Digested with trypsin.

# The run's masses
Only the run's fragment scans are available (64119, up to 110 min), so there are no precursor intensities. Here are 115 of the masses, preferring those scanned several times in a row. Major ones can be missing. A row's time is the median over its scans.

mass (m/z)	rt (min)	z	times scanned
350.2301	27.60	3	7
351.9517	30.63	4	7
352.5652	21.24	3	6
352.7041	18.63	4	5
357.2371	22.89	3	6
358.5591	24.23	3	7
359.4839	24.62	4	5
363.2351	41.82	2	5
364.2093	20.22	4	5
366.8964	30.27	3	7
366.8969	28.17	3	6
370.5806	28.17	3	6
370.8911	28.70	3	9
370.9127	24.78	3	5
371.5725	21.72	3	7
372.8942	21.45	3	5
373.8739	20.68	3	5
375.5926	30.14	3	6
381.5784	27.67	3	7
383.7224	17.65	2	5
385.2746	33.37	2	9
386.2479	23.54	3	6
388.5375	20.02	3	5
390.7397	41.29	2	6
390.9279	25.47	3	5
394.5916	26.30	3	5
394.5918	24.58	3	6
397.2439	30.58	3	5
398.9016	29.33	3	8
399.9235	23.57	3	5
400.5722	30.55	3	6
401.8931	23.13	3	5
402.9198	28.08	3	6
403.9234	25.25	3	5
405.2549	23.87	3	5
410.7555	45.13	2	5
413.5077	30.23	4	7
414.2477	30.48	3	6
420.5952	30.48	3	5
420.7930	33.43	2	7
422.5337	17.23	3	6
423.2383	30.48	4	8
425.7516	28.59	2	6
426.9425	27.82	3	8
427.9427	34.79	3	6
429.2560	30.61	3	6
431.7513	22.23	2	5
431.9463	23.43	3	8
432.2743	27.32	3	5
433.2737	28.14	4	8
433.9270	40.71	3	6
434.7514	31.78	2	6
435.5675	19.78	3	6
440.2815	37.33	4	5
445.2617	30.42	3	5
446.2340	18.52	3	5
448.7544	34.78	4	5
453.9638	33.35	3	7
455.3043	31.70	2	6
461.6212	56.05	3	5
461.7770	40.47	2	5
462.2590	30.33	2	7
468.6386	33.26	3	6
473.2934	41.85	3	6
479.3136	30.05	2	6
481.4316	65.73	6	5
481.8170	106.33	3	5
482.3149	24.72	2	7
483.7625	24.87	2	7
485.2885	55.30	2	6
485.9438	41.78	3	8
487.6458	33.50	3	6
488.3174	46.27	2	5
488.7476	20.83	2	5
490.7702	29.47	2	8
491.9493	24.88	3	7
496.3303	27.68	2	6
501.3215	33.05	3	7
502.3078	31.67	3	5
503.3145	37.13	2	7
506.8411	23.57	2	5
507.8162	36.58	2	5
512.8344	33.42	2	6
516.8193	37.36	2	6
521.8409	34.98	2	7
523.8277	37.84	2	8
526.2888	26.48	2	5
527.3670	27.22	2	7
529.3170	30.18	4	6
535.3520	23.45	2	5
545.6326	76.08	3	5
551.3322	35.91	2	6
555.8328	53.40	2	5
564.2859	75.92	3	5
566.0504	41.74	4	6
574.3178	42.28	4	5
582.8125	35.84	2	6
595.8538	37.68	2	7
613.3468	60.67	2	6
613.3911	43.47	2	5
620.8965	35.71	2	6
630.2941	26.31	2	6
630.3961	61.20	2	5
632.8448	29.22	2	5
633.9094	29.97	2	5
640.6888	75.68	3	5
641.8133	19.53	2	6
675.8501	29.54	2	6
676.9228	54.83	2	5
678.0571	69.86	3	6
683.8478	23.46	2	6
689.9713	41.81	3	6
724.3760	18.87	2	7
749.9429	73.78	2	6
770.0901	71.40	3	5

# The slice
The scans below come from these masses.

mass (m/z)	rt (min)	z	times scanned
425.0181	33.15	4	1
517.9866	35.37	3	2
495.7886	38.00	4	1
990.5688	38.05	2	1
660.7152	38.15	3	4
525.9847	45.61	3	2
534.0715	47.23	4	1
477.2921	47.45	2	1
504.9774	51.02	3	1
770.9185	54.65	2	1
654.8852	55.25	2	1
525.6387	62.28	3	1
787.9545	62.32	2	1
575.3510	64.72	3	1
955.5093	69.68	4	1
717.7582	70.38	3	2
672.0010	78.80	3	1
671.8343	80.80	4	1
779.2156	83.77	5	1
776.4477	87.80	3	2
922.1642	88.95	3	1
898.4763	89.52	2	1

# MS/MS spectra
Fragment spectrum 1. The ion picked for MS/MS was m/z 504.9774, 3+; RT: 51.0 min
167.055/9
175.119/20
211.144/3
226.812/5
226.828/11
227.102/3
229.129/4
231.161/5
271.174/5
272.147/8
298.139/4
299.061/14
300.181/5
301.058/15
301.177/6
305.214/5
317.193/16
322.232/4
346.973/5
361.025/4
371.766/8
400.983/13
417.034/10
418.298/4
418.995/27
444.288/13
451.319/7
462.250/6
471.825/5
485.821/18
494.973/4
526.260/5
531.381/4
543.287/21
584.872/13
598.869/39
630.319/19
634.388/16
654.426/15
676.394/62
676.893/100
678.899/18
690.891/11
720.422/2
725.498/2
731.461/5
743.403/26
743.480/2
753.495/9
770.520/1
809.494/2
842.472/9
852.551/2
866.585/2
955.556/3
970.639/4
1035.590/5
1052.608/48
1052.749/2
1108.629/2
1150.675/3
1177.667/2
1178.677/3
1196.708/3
Fragment matches: 175.12 (y_1), 317.19 (y_3), 543.29 (y_5), 272.15 (y_5²⁺), 630.32 (y_6), 743.40 (y_7), 842.47 (y_8), 955.56 (y_9), 1052.61 (y_10), 231.16 (b_1²⁺), 770.52 (b_4), 970.64 (b_6), 485.82 (b_6²⁺), 598.87 (b_8²⁺), 634.39 (b_9²⁺), 229.13 (y_2-NH3), 526.26 (y_5-NH3), 1035.59 (y_10-NH3), 271.17 (b_2-NH3²⁺), 654.43 (b_3-NH3), 753.50 (b_4-NH3), 866.59 (b_5-NH3), 211.14 (internal PL), 227.10 (internal PE), 298.14 (internal PEA), 305.21 (whole tag)
Likeliest peptide: (+304.21)-RPLVLSPEAAR
Posterior probability: 0.99
Other contenders: none close

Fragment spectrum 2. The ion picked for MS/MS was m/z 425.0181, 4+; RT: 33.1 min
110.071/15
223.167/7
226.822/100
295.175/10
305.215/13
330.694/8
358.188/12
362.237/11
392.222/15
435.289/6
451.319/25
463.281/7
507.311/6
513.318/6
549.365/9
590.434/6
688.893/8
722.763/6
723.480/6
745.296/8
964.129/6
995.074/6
Fragment matches: 451.32 (y_1), 549.37 (y_4²⁺), 362.24 (b_1), 463.28 (b_2), 358.19 (b_4²⁺), 435.29 (a_2), 110.07 (immonium H), 305.22 (whole tag)
Likeliest peptide: (+304.21)-GTHDVK(+304.21)K(+304.21)
Posterior probability: 0.95
Other contenders: none close

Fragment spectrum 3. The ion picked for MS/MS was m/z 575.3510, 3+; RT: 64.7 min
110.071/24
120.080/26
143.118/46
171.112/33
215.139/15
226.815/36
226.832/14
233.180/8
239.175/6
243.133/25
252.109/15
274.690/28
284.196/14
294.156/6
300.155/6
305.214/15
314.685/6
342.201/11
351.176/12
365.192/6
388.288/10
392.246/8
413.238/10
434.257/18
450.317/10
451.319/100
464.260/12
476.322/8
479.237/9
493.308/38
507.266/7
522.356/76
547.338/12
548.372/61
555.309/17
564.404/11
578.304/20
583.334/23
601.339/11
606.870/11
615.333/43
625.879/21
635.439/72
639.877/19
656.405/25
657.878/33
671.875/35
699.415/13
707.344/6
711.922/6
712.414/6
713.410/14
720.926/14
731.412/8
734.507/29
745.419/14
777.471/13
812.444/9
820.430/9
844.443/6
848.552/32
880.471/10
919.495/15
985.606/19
Fragment matches: 451.32 (y_1), 522.36 (y_2), 635.44 (y_3), 734.51 (y_4), 848.55 (y_5), 985.61 (y_6), 493.31 (y_6²⁺), 606.87 (y_9²⁺), 656.41 (y_10²⁺), 720.93 (y_11²⁺), 777.47 (y_12²⁺), 171.11 (b_2), 284.20 (b_3), 413.24 (b_4), 711.92 (y_11-H2O²⁺), 712.41 (y_11-NH3²⁺), 143.12 (a_2), 215.14 (internal LE-CO), 243.13 (internal LE), 252.11 (internal HN), 294.16 (internal GVH), 300.16 (internal EVA), 342.20 (internal VLE), 351.18 (internal VHN), 365.19 (internal AGVH), 464.26 (internal HNVL), 110.07 (immonium H), 305.21 (whole tag)
Likeliest peptide: AVLEVAGVHNVLAK(+304.21)
Posterior probability: 0.99
Other contenders: none close

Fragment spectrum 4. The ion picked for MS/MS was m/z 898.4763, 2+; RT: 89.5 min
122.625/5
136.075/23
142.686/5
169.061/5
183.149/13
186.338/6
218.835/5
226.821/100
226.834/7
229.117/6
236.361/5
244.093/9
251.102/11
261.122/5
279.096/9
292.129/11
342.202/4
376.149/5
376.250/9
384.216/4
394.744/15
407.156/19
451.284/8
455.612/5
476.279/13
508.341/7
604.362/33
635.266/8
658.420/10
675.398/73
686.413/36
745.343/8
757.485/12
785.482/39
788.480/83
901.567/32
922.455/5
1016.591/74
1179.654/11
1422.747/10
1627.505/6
Fragment matches: no ion series assigned
Likeliest peptide: unidentified

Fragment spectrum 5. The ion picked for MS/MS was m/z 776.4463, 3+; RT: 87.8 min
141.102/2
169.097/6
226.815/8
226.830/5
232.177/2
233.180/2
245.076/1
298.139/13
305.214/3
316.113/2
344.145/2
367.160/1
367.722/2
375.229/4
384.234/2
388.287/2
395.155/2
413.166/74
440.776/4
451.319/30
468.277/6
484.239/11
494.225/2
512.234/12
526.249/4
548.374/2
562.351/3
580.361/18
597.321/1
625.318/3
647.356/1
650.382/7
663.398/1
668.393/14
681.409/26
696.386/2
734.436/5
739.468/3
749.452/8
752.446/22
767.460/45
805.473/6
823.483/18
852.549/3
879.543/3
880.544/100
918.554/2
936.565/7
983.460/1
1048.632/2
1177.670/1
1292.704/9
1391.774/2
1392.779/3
Fragment matches: 451.32 (y_1), 580.36 (y_2), 681.41 (y_3), 752.45 (y_4), 823.48 (y_5), 936.57 (y_6), 468.28 (b_1), 668.39 (b_3), 767.46 (b_4), 880.54 (b_5), 1048.63 (b_7), 1177.67 (b_8), 1292.70 (b_9), 1391.77 (b_10), 562.35 (y_2-H2O), 663.40 (y_3-H2O), 734.44 (y_4-H2O), 367.72 (y_4-H2O²⁺), 805.47 (y_5-H2O), 918.55 (y_6-H2O), 650.38 (b_3-H2O), 749.45 (b_4-H2O), 739.47 (a_4), 852.55 (a_5), 141.10 (internal PA-CO), 169.10 (internal PA), 245.08 (internal ED), 298.14 (internal PAE), 316.11 (internal AED), 344.15 (internal EDV), 413.17 (internal PAED), 512.23 (internal PAEDV), 625.32 (internal PAEDVI), 305.21 (whole tag), 1392.78 (b_10 13C)
Likeliest peptide: (+304.21)-YLSVIPAEDVIAATEK(+304.21)
Posterior probability: 0.99
Other contenders: none close

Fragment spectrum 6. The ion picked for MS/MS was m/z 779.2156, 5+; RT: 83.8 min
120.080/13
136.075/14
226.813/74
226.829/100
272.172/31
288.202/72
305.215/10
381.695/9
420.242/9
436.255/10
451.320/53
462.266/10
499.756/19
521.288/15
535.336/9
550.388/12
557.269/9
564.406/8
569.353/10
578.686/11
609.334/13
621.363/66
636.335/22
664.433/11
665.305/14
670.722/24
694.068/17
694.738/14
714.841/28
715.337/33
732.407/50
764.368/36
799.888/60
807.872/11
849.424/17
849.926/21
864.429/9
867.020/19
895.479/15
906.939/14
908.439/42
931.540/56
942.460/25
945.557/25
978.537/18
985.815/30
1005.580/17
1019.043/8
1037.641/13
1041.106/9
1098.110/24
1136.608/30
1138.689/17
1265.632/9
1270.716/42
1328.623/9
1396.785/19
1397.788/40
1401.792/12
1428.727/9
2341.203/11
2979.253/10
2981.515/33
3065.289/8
Fragment matches: 272.17 (y_2), 499.76 (y_8²⁺), 557.27 (y_9²⁺), 665.31 (y_11²⁺), 714.84 (y_12²⁺), 764.37 (y_13²⁺), 799.89 (y_14²⁺), 849.42 (y_15²⁺), 906.94 (y_16²⁺), 942.46 (y_17²⁺), 535.34 (b_10³⁺), 867.02 (b_11²⁺), 931.54 (b_12²⁺), 621.36 (b_12³⁺), 694.07 (b_14³⁺), 1098.11 (b_15²⁺), 732.41 (b_15³⁺), 120.08 (immonium F), 305.22 (whole tag), 715.34 (y_12²⁺ 13C), 849.93 (y_15²⁺ 13C)
Likeliest peptide: (+304.21)-GK(+304.21)RPLMGAIAEEFADVAVVTDDNPRTEEPR
Posterior probability: 0.90
Other contenders: none close
Apparently also in the isolation window: (+304.21)-DTPLTLPLDIR/2 at m/z 779.46, with 288.20 (y_2), 521.29 (b_2), 945.56 (b_6), 1037.64 (y_9), 1138.69 (y_10), 1270.72 (b_9)

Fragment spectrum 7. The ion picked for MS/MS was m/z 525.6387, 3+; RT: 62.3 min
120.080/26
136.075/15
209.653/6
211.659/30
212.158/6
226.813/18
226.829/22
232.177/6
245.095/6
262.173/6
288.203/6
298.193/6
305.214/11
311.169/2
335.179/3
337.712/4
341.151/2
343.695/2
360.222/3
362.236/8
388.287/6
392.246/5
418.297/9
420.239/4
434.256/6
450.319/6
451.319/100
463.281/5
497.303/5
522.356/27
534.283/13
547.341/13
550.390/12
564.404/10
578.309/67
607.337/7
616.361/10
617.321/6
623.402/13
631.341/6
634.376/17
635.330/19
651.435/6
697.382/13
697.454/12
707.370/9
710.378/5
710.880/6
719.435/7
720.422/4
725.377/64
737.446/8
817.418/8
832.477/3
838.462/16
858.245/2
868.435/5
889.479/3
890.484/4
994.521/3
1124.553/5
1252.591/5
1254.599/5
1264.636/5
Fragment matches: 451.32 (y_1), 522.36 (y_2), 623.40 (y_3), 737.45 (y_4), 392.25 (b_1), 463.28 (b_2), 578.31 (b_3), 725.38 (b_4), 838.46 (b_5), 719.44 (y_4-H2O), 720.42 (y_4-NH3), 360.22 (y_4-H2O²⁺), 707.37 (b_4-H2O), 697.38 (a_4), 120.08 (immonium F), 305.21 (whole tag)
Likeliest peptide: (+304.21)-SADFLNTAK(+304.21)
Posterior probability: 0.99
Other contenders: none close

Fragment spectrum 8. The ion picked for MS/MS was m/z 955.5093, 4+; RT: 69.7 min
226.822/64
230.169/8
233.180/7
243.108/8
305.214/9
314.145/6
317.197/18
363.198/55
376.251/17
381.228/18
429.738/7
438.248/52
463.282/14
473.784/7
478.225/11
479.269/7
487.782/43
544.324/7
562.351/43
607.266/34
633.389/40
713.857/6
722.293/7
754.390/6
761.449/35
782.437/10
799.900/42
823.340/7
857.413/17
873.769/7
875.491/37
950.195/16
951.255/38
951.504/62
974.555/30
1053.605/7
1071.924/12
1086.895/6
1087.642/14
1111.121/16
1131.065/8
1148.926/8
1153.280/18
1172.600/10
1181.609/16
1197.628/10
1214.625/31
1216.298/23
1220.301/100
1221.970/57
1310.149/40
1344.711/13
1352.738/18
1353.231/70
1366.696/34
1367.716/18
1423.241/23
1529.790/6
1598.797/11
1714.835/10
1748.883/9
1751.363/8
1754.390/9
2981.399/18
Fragment matches: 363.20 (y_3), 478.23 (y_4), 607.27 (y_5), 722.29 (y_6), 823.34 (y_7), 713.86 (y_10²⁺), 1598.80 (y_12), 799.90 (y_12²⁺), 857.41 (y_13²⁺), 1131.07 (y_15²⁺), 754.39 (y_15³⁺), 1181.61 (y_16²⁺), 1310.15 (y_18²⁺), 873.77 (y_18³⁺), 1366.70 (y_19²⁺), 1423.24 (y_20²⁺), 1529.79 (y_22²⁺), 376.25 (b_1), 463.28 (b_2), 562.35 (b_3), 633.39 (b_4), 761.45 (b_5), 875.49 (b_6), 974.56 (b_7), 1087.64 (b_8), 1053.61 (b_14²⁺), 1111.12 (b_15²⁺), 1172.60 (y_16-H2O²⁺), 951.26 (parent-NH3⁴⁺), 243.11 (internal QN), 314.15 (internal AQN), 305.21 (whole tag), 951.50 (parent-NH3⁴⁺ 13C)
Likeliest peptide: (+304.21)-ASVAQNVILNE(+14.02)TK(+304.21)DDATGNK(+304.21)TDEDSTR
Posterior probability: 0.85
Other contenders: none close

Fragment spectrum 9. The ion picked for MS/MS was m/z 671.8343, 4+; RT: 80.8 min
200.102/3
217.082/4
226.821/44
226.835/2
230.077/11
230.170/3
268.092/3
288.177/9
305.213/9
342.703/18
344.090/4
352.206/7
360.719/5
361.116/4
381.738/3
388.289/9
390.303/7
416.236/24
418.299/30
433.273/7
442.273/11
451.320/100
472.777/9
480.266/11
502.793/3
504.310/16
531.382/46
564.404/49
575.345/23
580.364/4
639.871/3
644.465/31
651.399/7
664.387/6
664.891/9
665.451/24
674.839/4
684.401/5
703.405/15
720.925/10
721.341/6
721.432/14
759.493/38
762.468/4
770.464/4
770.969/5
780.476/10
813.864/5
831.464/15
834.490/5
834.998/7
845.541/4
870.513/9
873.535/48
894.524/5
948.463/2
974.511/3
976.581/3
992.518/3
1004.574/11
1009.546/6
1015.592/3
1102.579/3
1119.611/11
Fragment matches: 721.34 (y_5), 948.46 (y_7), 813.86 (y_14²⁺), 442.27 (b_1), 684.40 (b_3), 342.70 (b_3²⁺), 831.46 (b_4), 416.24 (b_4²⁺), 480.27 (b_5²⁺), 305.21 (whole tag)
Likeliest peptide: (+304.21)-HIEFQVFGDSTGNVQHFFDR
Posterior probability: 0.90
Other contenders: none close
Apparently also in the isolation window: (+304.21)-ILLDNMDNDTLK(+304.21)/3 at m/z 671.71, with 451.32 (y_1), 531.38 (b_2), 564.40 (y_2), 644.47 (b_3), 665.45 (y_3), 759.49 (b_4), 780.48 (y_4), 873.54 (b_5), 894.52 (y_5), 1004.57 (b_6), 1009.55 (y_6)

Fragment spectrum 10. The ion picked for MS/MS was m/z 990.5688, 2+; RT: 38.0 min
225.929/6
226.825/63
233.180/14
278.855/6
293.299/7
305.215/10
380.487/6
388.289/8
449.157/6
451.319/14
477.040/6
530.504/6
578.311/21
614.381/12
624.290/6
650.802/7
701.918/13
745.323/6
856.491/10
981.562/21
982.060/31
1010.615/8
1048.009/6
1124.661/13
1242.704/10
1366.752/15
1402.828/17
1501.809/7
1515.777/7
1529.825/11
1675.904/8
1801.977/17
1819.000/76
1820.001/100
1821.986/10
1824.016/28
Fragment matches: 451.32 (y_1), 614.38 (y_2), 856.49 (y_4), 1402.83 (y_6), 701.92 (y_6²⁺), 578.31 (b_3), 1010.62 (b_4), 1124.66 (b_5), 1366.75 (b_7), 1529.83 (b_8), 981.56 (parent-H2O²⁺), 982.06 (parent-NH3²⁺), 305.22 (whole tag)
Likeliest peptide: (+304.21)-TGDK(+304.21)NNQYK(+304.21)
Posterior probability: 0.99
Other contenders: none close

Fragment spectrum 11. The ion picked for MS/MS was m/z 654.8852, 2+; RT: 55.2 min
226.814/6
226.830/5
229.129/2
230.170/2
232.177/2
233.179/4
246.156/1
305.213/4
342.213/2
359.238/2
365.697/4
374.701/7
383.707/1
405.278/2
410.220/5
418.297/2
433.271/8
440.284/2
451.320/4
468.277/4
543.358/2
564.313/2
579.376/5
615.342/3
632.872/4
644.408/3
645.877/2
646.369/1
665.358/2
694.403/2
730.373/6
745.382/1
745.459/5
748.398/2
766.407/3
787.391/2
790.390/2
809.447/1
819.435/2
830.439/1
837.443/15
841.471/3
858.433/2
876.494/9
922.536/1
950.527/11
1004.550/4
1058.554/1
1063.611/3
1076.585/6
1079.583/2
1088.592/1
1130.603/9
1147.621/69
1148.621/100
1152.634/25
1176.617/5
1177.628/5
Fragment matches: 246.16 (y_2), 359.24 (y_3), 543.36 (y_5), 644.41 (y_6), 745.46 (y_7), 876.49 (y_8), 433.27 (b_1), 564.31 (b_2), 665.36 (b_3), 766.41 (b_4), 837.44 (b_5), 950.53 (b_6), 1063.61 (b_7), 229.13 (y_2-NH3), 342.21 (y_3-NH3), 748.40 (b_4-H2O), 819.44 (b_5-H2O), 405.28 (a_1), 809.45 (a_5), 922.54 (a_6), 645.88 (parent-H2O²⁺), 646.37 (parent-NH3²⁺), 305.21 (whole tag)
Likeliest peptide: (+304.21)-QMTTAIIAR
Posterior probability: 0.99
Other contenders: none close

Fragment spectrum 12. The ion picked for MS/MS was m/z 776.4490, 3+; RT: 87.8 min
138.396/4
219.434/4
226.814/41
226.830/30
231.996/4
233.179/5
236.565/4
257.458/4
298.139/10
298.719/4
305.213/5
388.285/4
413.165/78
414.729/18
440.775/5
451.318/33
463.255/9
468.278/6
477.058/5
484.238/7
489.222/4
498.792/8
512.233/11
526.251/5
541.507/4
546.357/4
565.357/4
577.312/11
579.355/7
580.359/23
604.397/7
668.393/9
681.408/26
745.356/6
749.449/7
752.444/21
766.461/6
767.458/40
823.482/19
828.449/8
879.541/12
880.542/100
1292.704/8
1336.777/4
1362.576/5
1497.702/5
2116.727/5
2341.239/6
The same precursor as scan 5 and at about the same time. Recurring here: scan 5's b_4, b_5, b_9, y_1, y_2, y_3, y_4 and y_5.
Fragment matches: 451.32 (y_1), 580.36 (y_2), 681.41 (y_3), 752.44 (y_4), 823.48 (y_5), 468.28 (b_1), 668.39 (b_3), 767.46 (b_4), 880.54 (b_5), 1292.70 (b_9), 749.45 (b_4-H2O), 298.14 (internal PAE), 413.17 (internal PAED), 512.23 (internal PAEDV), 305.21 (whole tag)
Likeliest peptide: (+304.21)-YLSVIPAEDVIAATEK(+304.21)
Posterior probability: 0.99
Other contenders: none close

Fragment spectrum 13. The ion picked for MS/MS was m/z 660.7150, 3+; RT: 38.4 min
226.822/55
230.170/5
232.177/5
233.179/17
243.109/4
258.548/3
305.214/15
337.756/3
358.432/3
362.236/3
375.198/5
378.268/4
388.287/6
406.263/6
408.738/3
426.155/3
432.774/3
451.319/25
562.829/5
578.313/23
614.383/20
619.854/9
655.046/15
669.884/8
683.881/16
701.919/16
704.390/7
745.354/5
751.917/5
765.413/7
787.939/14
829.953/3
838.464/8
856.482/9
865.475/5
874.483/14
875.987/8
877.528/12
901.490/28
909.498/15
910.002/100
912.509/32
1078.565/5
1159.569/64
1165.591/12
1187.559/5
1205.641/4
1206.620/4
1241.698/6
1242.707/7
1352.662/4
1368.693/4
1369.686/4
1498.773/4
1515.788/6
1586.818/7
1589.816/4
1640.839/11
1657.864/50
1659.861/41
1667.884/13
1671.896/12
The same neutral mass as scan 10, in a different charge state and at about the same time. The peaks in common include that scan's b_3, y_1, y_2, y_4 and y_6²⁺.
Fragment matches: 451.32 (y_1), 614.38 (y_2), 856.48 (y_4), 701.92 (y_6²⁺), 787.94 (y_8²⁺), 406.26 (b_1), 578.31 (b_3), 562.83 (b_5²⁺), 619.85 (b_6²⁺), 683.88 (b_7²⁺), 765.41 (b_8²⁺), 378.27 (a_1), 655.05 (parent-NH3³⁺), 305.21 (whole tag)
Likeliest peptide: (+304.21)-TGDK(+304.21)NNQYK(+304.21)
Posterior probability: 0.99
Other contenders: none close

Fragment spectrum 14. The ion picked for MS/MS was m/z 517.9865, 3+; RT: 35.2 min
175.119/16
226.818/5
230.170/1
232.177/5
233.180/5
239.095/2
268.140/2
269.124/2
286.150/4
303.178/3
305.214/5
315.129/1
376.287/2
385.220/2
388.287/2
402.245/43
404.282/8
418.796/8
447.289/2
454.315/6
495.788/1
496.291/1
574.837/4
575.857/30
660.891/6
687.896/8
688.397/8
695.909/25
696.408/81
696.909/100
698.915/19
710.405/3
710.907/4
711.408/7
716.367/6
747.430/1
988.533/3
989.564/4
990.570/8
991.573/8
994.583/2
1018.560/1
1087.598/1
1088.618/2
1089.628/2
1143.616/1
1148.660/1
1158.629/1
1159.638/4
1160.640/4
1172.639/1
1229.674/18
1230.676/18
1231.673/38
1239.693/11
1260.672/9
Fragment matches: 175.12 (y_1), 303.18 (y_2), 402.25 (y_3), 716.37 (y_6), 1148.66 (y_7), 574.84 (y_7²⁺), 404.28 (b_1), 418.80 (b_2²⁺), 454.32 (b_3²⁺), 575.86 (b_5²⁺), 286.15 (y_2-NH3), 385.22 (y_3-NH3), 376.29 (a_1), 315.13 (internal AQD), 747.43 (internal K(+304.21)AQD), 305.21 (whole tag)
Likeliest peptide: (+304.21)-VK(+304.21)AQDVQR
Posterior probability: 0.99
Other contenders: none close

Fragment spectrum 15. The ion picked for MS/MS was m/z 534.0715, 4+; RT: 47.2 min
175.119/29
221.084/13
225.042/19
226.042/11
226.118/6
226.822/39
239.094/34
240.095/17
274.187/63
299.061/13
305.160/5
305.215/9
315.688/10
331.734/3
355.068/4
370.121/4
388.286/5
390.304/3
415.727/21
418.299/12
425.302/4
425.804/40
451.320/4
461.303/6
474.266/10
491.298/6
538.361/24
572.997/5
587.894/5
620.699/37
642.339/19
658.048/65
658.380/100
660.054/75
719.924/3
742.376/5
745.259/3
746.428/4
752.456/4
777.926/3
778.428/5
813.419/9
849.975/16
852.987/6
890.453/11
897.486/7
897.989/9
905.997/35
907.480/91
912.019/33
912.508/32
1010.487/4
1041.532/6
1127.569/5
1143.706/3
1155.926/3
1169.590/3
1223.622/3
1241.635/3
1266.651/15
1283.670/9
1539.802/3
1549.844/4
Fragment matches: 175.12 (y_1), 274.19 (y_2), 474.27 (y_4), 315.69 (y_5²⁺), 415.73 (y_7²⁺), 1283.67 (y_11), 642.34 (y_11²⁺), 418.30 (b_1), 425.80 (b_2²⁺), 538.36 (b_4²⁺), 587.89 (b_5²⁺), 752.46 (b_8²⁺), 620.70 (b_11³⁺), 813.42 (y_7-NH3), 1041.53 (y_9-NH3), 1169.59 (y_10-NH3), 1266.65 (y_11-NH3), 849.98 (y_12-NH3²⁺), 390.30 (a_1), 305.22 (whole tag)
Likeliest peptide: (+304.21)-IK(+304.21)PQVEAERAEVR
Posterior probability: 0.99
Other contenders: none close

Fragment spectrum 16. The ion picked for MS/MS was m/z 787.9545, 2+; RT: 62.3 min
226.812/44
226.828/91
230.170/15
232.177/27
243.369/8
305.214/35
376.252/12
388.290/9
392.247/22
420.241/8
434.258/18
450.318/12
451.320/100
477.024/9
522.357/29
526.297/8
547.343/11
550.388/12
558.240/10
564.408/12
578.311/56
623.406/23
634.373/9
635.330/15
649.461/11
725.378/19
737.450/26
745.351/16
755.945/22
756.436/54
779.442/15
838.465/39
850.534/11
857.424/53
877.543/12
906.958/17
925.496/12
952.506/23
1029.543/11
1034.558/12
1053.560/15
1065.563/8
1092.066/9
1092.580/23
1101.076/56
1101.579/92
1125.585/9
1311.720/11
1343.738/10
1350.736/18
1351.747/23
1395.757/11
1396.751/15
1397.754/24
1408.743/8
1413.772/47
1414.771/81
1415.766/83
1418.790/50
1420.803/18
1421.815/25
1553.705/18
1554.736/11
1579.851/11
The same neutral mass as scan 7, in a different charge state and at about the same time. Shared peaks include that scan's b_1, b_3, b_4, b_5, y_1, y_2, y_3 and y_4.
Fragment matches: 451.32 (y_1), 522.36 (y_2), 623.41 (y_3), 737.45 (y_4), 850.53 (y_5), 392.25 (b_1), 578.31 (b_3), 725.38 (b_4), 838.47 (b_5), 952.51 (b_6), 1053.56 (b_7), 779.44 (parent-NH3²⁺), 305.21 (whole tag)
Likeliest peptide: (+304.21)-SADFLNTAK(+304.21)
Posterior probability: 0.99
Other contenders: none close

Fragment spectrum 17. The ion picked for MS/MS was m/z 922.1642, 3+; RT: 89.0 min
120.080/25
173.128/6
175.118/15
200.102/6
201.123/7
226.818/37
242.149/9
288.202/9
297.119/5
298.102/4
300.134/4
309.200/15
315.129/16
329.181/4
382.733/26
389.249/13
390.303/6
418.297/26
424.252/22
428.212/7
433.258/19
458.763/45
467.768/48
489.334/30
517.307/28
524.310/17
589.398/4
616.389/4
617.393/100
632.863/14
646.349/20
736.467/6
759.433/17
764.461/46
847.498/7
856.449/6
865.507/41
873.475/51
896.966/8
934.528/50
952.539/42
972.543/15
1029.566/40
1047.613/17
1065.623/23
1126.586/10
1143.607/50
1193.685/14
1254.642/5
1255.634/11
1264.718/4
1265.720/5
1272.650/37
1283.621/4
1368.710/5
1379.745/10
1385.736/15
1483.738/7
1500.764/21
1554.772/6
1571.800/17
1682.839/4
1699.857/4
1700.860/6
Fragment matches: 175.12 (y_1), 288.20 (y_2), 389.25 (y_3), 517.31 (y_4), 646.35 (y_5), 759.43 (y_6), 873.48 (y_7), 972.54 (y_8), 1029.57 (y_9), 1143.61 (y_10), 1272.65 (y_11), 1385.74 (y_12), 1500.76 (y_13), 1571.80 (y_14), 1699.86 (y_15), 418.30 (b_1), 489.33 (b_2), 617.39 (b_3), 764.46 (b_4), 865.51 (b_5), 952.54 (b_6), 1065.62 (b_7), 1193.69 (b_8), 1264.72 (b_9), 1379.75 (b_10), 856.45 (y_7-NH3), 1126.59 (y_10-NH3), 1254.64 (y_11-H2O), 1255.63 (y_11-NH3), 1368.71 (y_12-NH3), 1483.74 (y_13-NH3), 1554.77 (y_14-NH3), 1682.84 (y_15-NH3), 847.50 (b_5-H2O), 934.53 (b_6-H2O), 1047.61 (b_7-H2O), 390.30 (a_1), 589.40 (a_3), 736.47 (a_4), 173.13 (internal SL-CO), 200.10 (internal AQ), 201.12 (internal SL), 242.15 (internal LQ), 315.13 (internal QAD), 329.18 (internal SLQ), 428.21 (internal LQAD), 120.08 (immonium F), 1265.72 (b_9 13C), 1700.86 (y_15 13C)
Likeliest peptide: (+304.21)-LAQFTSLQADLENGVNLEQTIR
Posterior probability: 0.99
Other contenders: none close

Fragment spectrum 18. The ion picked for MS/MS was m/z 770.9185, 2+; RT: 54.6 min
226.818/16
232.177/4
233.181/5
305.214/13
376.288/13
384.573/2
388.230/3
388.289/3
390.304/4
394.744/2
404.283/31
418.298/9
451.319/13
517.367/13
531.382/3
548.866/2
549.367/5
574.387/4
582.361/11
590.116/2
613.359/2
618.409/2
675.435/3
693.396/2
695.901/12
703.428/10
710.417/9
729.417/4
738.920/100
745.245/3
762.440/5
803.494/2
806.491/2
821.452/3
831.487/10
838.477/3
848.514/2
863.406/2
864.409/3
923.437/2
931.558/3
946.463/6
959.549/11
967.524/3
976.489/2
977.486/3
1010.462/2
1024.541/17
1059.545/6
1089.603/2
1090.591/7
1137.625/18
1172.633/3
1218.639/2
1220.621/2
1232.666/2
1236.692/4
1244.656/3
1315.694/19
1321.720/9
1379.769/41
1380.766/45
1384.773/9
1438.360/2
Fragment matches: 388.23 (y_4), 923.44 (y_9), 1010.46 (y_10), 418.30 (b_1), 531.38 (b_2), 618.41 (b_3), 806.49 (b_5), 946.46 (y_10-CH4SO), 1059.55 (y_11-CH4SO), 1089.60 (b_8-CH4SO), 390.30 (a_1), 738.92 (parent-CH4SO²⁺), 305.21 (whole tag)
Likeliest peptide: (+304.21)-LLSTSAM(+15.99)EAAAR
Posterior probability: 0.90
Other contenders: none close
Apparently also in the isolation window: (+304.21)-VIGEQQMK(+304.21)/2 at m/z 770.95, with 451.32 (y_1), 517.37 (b_2), 574.39 (b_3), 582.36 (y_2), 703.43 (b_4), 710.42 (y_3), 831.49 (b_5), 838.48 (y_4), 959.55 (b_6), 967.52 (y_5), 1024.54 (y_6), 1090.59 (b_7), 1137.63 (y_7)

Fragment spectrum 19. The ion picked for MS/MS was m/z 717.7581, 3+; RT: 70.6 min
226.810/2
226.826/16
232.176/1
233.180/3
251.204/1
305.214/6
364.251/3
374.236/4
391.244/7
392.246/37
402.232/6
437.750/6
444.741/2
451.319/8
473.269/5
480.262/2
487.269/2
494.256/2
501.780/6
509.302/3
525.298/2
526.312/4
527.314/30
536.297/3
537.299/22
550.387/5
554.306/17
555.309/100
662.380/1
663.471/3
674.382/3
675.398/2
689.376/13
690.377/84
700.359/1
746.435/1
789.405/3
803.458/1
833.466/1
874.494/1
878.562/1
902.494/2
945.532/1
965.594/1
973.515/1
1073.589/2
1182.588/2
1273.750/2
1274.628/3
Fragment matches: 451.32 (y_1), 550.39 (y_2), 663.47 (y_3), 878.56 (y_6), 965.59 (y_7), 675.40 (b_4), 746.44 (b_5), 803.46 (b_6), 874.49 (b_7), 945.53 (b_8), 1073.59 (b_10), 305.21 (whole tag)
Likeliest peptide: (+304.21)-AAIDAGAAGAISGSAIVK(+304.21)
Posterior probability: 0.90
Other contenders: none close

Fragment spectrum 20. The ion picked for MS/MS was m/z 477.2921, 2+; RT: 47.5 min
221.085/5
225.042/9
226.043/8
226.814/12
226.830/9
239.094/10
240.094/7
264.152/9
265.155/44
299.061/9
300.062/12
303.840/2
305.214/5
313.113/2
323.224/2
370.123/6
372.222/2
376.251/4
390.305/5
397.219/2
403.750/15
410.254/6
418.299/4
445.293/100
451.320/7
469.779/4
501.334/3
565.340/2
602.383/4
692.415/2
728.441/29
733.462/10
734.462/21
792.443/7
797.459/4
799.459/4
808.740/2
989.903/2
Fragment matches: no ion series assigned
Likeliest peptide: not identified

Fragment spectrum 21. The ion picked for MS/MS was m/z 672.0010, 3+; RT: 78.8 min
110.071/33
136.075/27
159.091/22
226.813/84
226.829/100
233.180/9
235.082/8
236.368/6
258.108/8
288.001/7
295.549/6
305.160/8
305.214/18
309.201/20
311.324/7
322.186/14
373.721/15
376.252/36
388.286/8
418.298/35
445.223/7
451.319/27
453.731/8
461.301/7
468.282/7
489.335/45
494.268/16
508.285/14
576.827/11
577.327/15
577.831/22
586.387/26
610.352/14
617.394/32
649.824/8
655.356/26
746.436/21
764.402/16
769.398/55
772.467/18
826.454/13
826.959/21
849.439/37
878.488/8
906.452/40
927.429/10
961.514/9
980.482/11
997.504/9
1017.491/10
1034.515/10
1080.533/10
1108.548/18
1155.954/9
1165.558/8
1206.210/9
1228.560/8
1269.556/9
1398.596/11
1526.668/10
Fragment matches: 322.19 (y_2), 508.29 (y_4), 655.36 (y_5), 769.40 (y_6), 906.45 (y_7), 453.73 (y_7²⁺), 1034.52 (y_8), 1165.56 (y_9), 376.25 (b_1), 489.34 (b_2), 617.39 (b_3), 746.44 (b_4), 849.44 (b_5), 980.48 (b_6), 1108.55 (b_7), 305.16 (y_2-NH3), 445.22 (y_7-NH3²⁺), 1017.49 (y_8-NH3), 1228.56 (b_8-NH3), 110.07 (immonium H), 305.21 (whole tag)
Likeliest peptide: (+304.21)-ALQECMQHNFSVFR
Posterior probability: 0.99
Other contenders: none close

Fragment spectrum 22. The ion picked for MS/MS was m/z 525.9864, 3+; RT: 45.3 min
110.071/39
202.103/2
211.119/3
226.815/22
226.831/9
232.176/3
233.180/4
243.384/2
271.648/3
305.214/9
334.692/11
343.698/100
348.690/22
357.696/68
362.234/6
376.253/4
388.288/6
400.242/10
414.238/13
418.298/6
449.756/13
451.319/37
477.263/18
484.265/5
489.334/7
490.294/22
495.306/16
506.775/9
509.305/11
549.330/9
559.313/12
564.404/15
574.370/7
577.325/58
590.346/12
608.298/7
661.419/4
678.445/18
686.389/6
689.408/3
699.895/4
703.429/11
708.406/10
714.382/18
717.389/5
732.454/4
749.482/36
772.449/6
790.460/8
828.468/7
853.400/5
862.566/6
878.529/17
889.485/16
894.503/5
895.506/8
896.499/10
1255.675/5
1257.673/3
Fragment matches: 451.32 (y_1), 564.40 (y_2), 678.45 (y_3), 749.48 (y_4), 862.57 (y_5), 362.23 (b_1), 490.29 (b_2), 577.33 (b_3), 714.38 (b_4), 357.70 (b_4²⁺), 414.24 (b_5²⁺), 449.76 (b_6²⁺), 506.78 (b_7²⁺), 661.42 (y_3-NH3), 732.45 (y_4-NH3), 559.31 (b_3-H2O), 348.69 (b_4-H2O²⁺), 549.33 (a_3), 686.39 (a_4), 110.07 (immonium H), 305.21 (whole tag)
Likeliest peptide: (+304.21)-GQSHLANLK(+304.21)
Posterior probability: 0.99
Other contenders: none close

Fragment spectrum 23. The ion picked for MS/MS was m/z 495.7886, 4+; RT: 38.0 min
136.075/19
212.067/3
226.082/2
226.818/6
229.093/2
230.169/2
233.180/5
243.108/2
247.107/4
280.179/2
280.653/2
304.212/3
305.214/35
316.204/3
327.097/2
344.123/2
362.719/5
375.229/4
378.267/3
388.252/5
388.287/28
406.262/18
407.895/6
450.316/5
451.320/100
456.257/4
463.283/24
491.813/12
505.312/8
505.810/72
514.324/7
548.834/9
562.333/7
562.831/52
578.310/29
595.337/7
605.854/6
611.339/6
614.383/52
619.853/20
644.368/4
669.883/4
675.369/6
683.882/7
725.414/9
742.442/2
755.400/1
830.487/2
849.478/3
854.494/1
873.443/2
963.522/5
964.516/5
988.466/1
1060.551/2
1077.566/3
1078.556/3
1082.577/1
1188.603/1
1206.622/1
Same neutral mass as scan 13, at another charge and at about the same time. Shared peaks include scan 13's b_1, b_3, b_5²⁺, b_6²⁺, b_7²⁺, y_1 and y_2.
Fragment matches: 451.32 (y_1), 614.38 (y_2), 742.44 (y_3), 406.26 (b_1), 463.28 (b_2), 578.31 (b_3), 505.81 (b_4²⁺), 562.83 (b_5²⁺), 619.85 (b_6²⁺), 683.88 (b_7²⁺), 725.41 (y_3-NH3), 611.34 (b_6-NH3²⁺), 675.37 (b_7-NH3²⁺), 378.27 (a_1), 229.09 (internal NN), 243.11 (internal NQ), 136.08 (immonium Y), 305.21 (whole tag)
Likeliest peptide: (+304.21)-TGDK(+304.21)NNQYK(+304.21)
Posterior probability: 0.99
Other contenders: none close

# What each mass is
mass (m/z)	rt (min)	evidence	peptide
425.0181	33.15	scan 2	(+304.21)-GTHDVK(+304.21)K(+304.21)
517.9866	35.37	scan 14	(+304.21)-VK(+304.21)AQDVQR
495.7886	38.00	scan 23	(+304.21)-TGDK(+304.21)NNQYK(+304.21)
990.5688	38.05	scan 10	(+304.21)-TGDK(+304.21)NNQYK(+304.21)
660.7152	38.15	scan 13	(+304.21)-TGDK(+304.21)NNQYK(+304.21)
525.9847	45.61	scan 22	(+304.21)-GQSHLANLK(+304.21)
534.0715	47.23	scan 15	(+304.21)-IK(+304.21)PQVEAERAEVR
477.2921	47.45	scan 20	unknown
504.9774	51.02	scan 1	(+304.21)-RPLVLSPEAAR
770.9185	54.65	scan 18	(+304.21)-LLSTSAM(+15.99)EAAAR
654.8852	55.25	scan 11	(+304.21)-QMTTAIIAR
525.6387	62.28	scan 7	(+304.21)-SADFLNTAK(+304.21)
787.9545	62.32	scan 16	(+304.21)-SADFLNTAK(+304.21)
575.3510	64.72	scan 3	AVLEVAGVHNVLAK(+304.21)
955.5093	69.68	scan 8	(+304.21)-ASVAQNVILNE(+14.02)TK(+304.21)DDATGNK(+304.21)TDEDSTR
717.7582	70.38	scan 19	(+304.21)-AAIDAGAAGAISGSAIVK(+304.21)
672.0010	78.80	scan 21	(+304.21)-ALQECMQHNFSVFR
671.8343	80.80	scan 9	(+304.21)-HIEFQVFGDSTGNVQHFFDR
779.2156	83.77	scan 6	(+304.21)-GK(+304.21)RPLMGAIAEEFADVAVVTDDNPRTEEPR
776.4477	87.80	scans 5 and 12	(+304.21)-YLSVIPAEDVIAATEK(+304.21)
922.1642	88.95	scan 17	(+304.21)-LAQFTSLQADLENGVNLEQTIR
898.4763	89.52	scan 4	unknown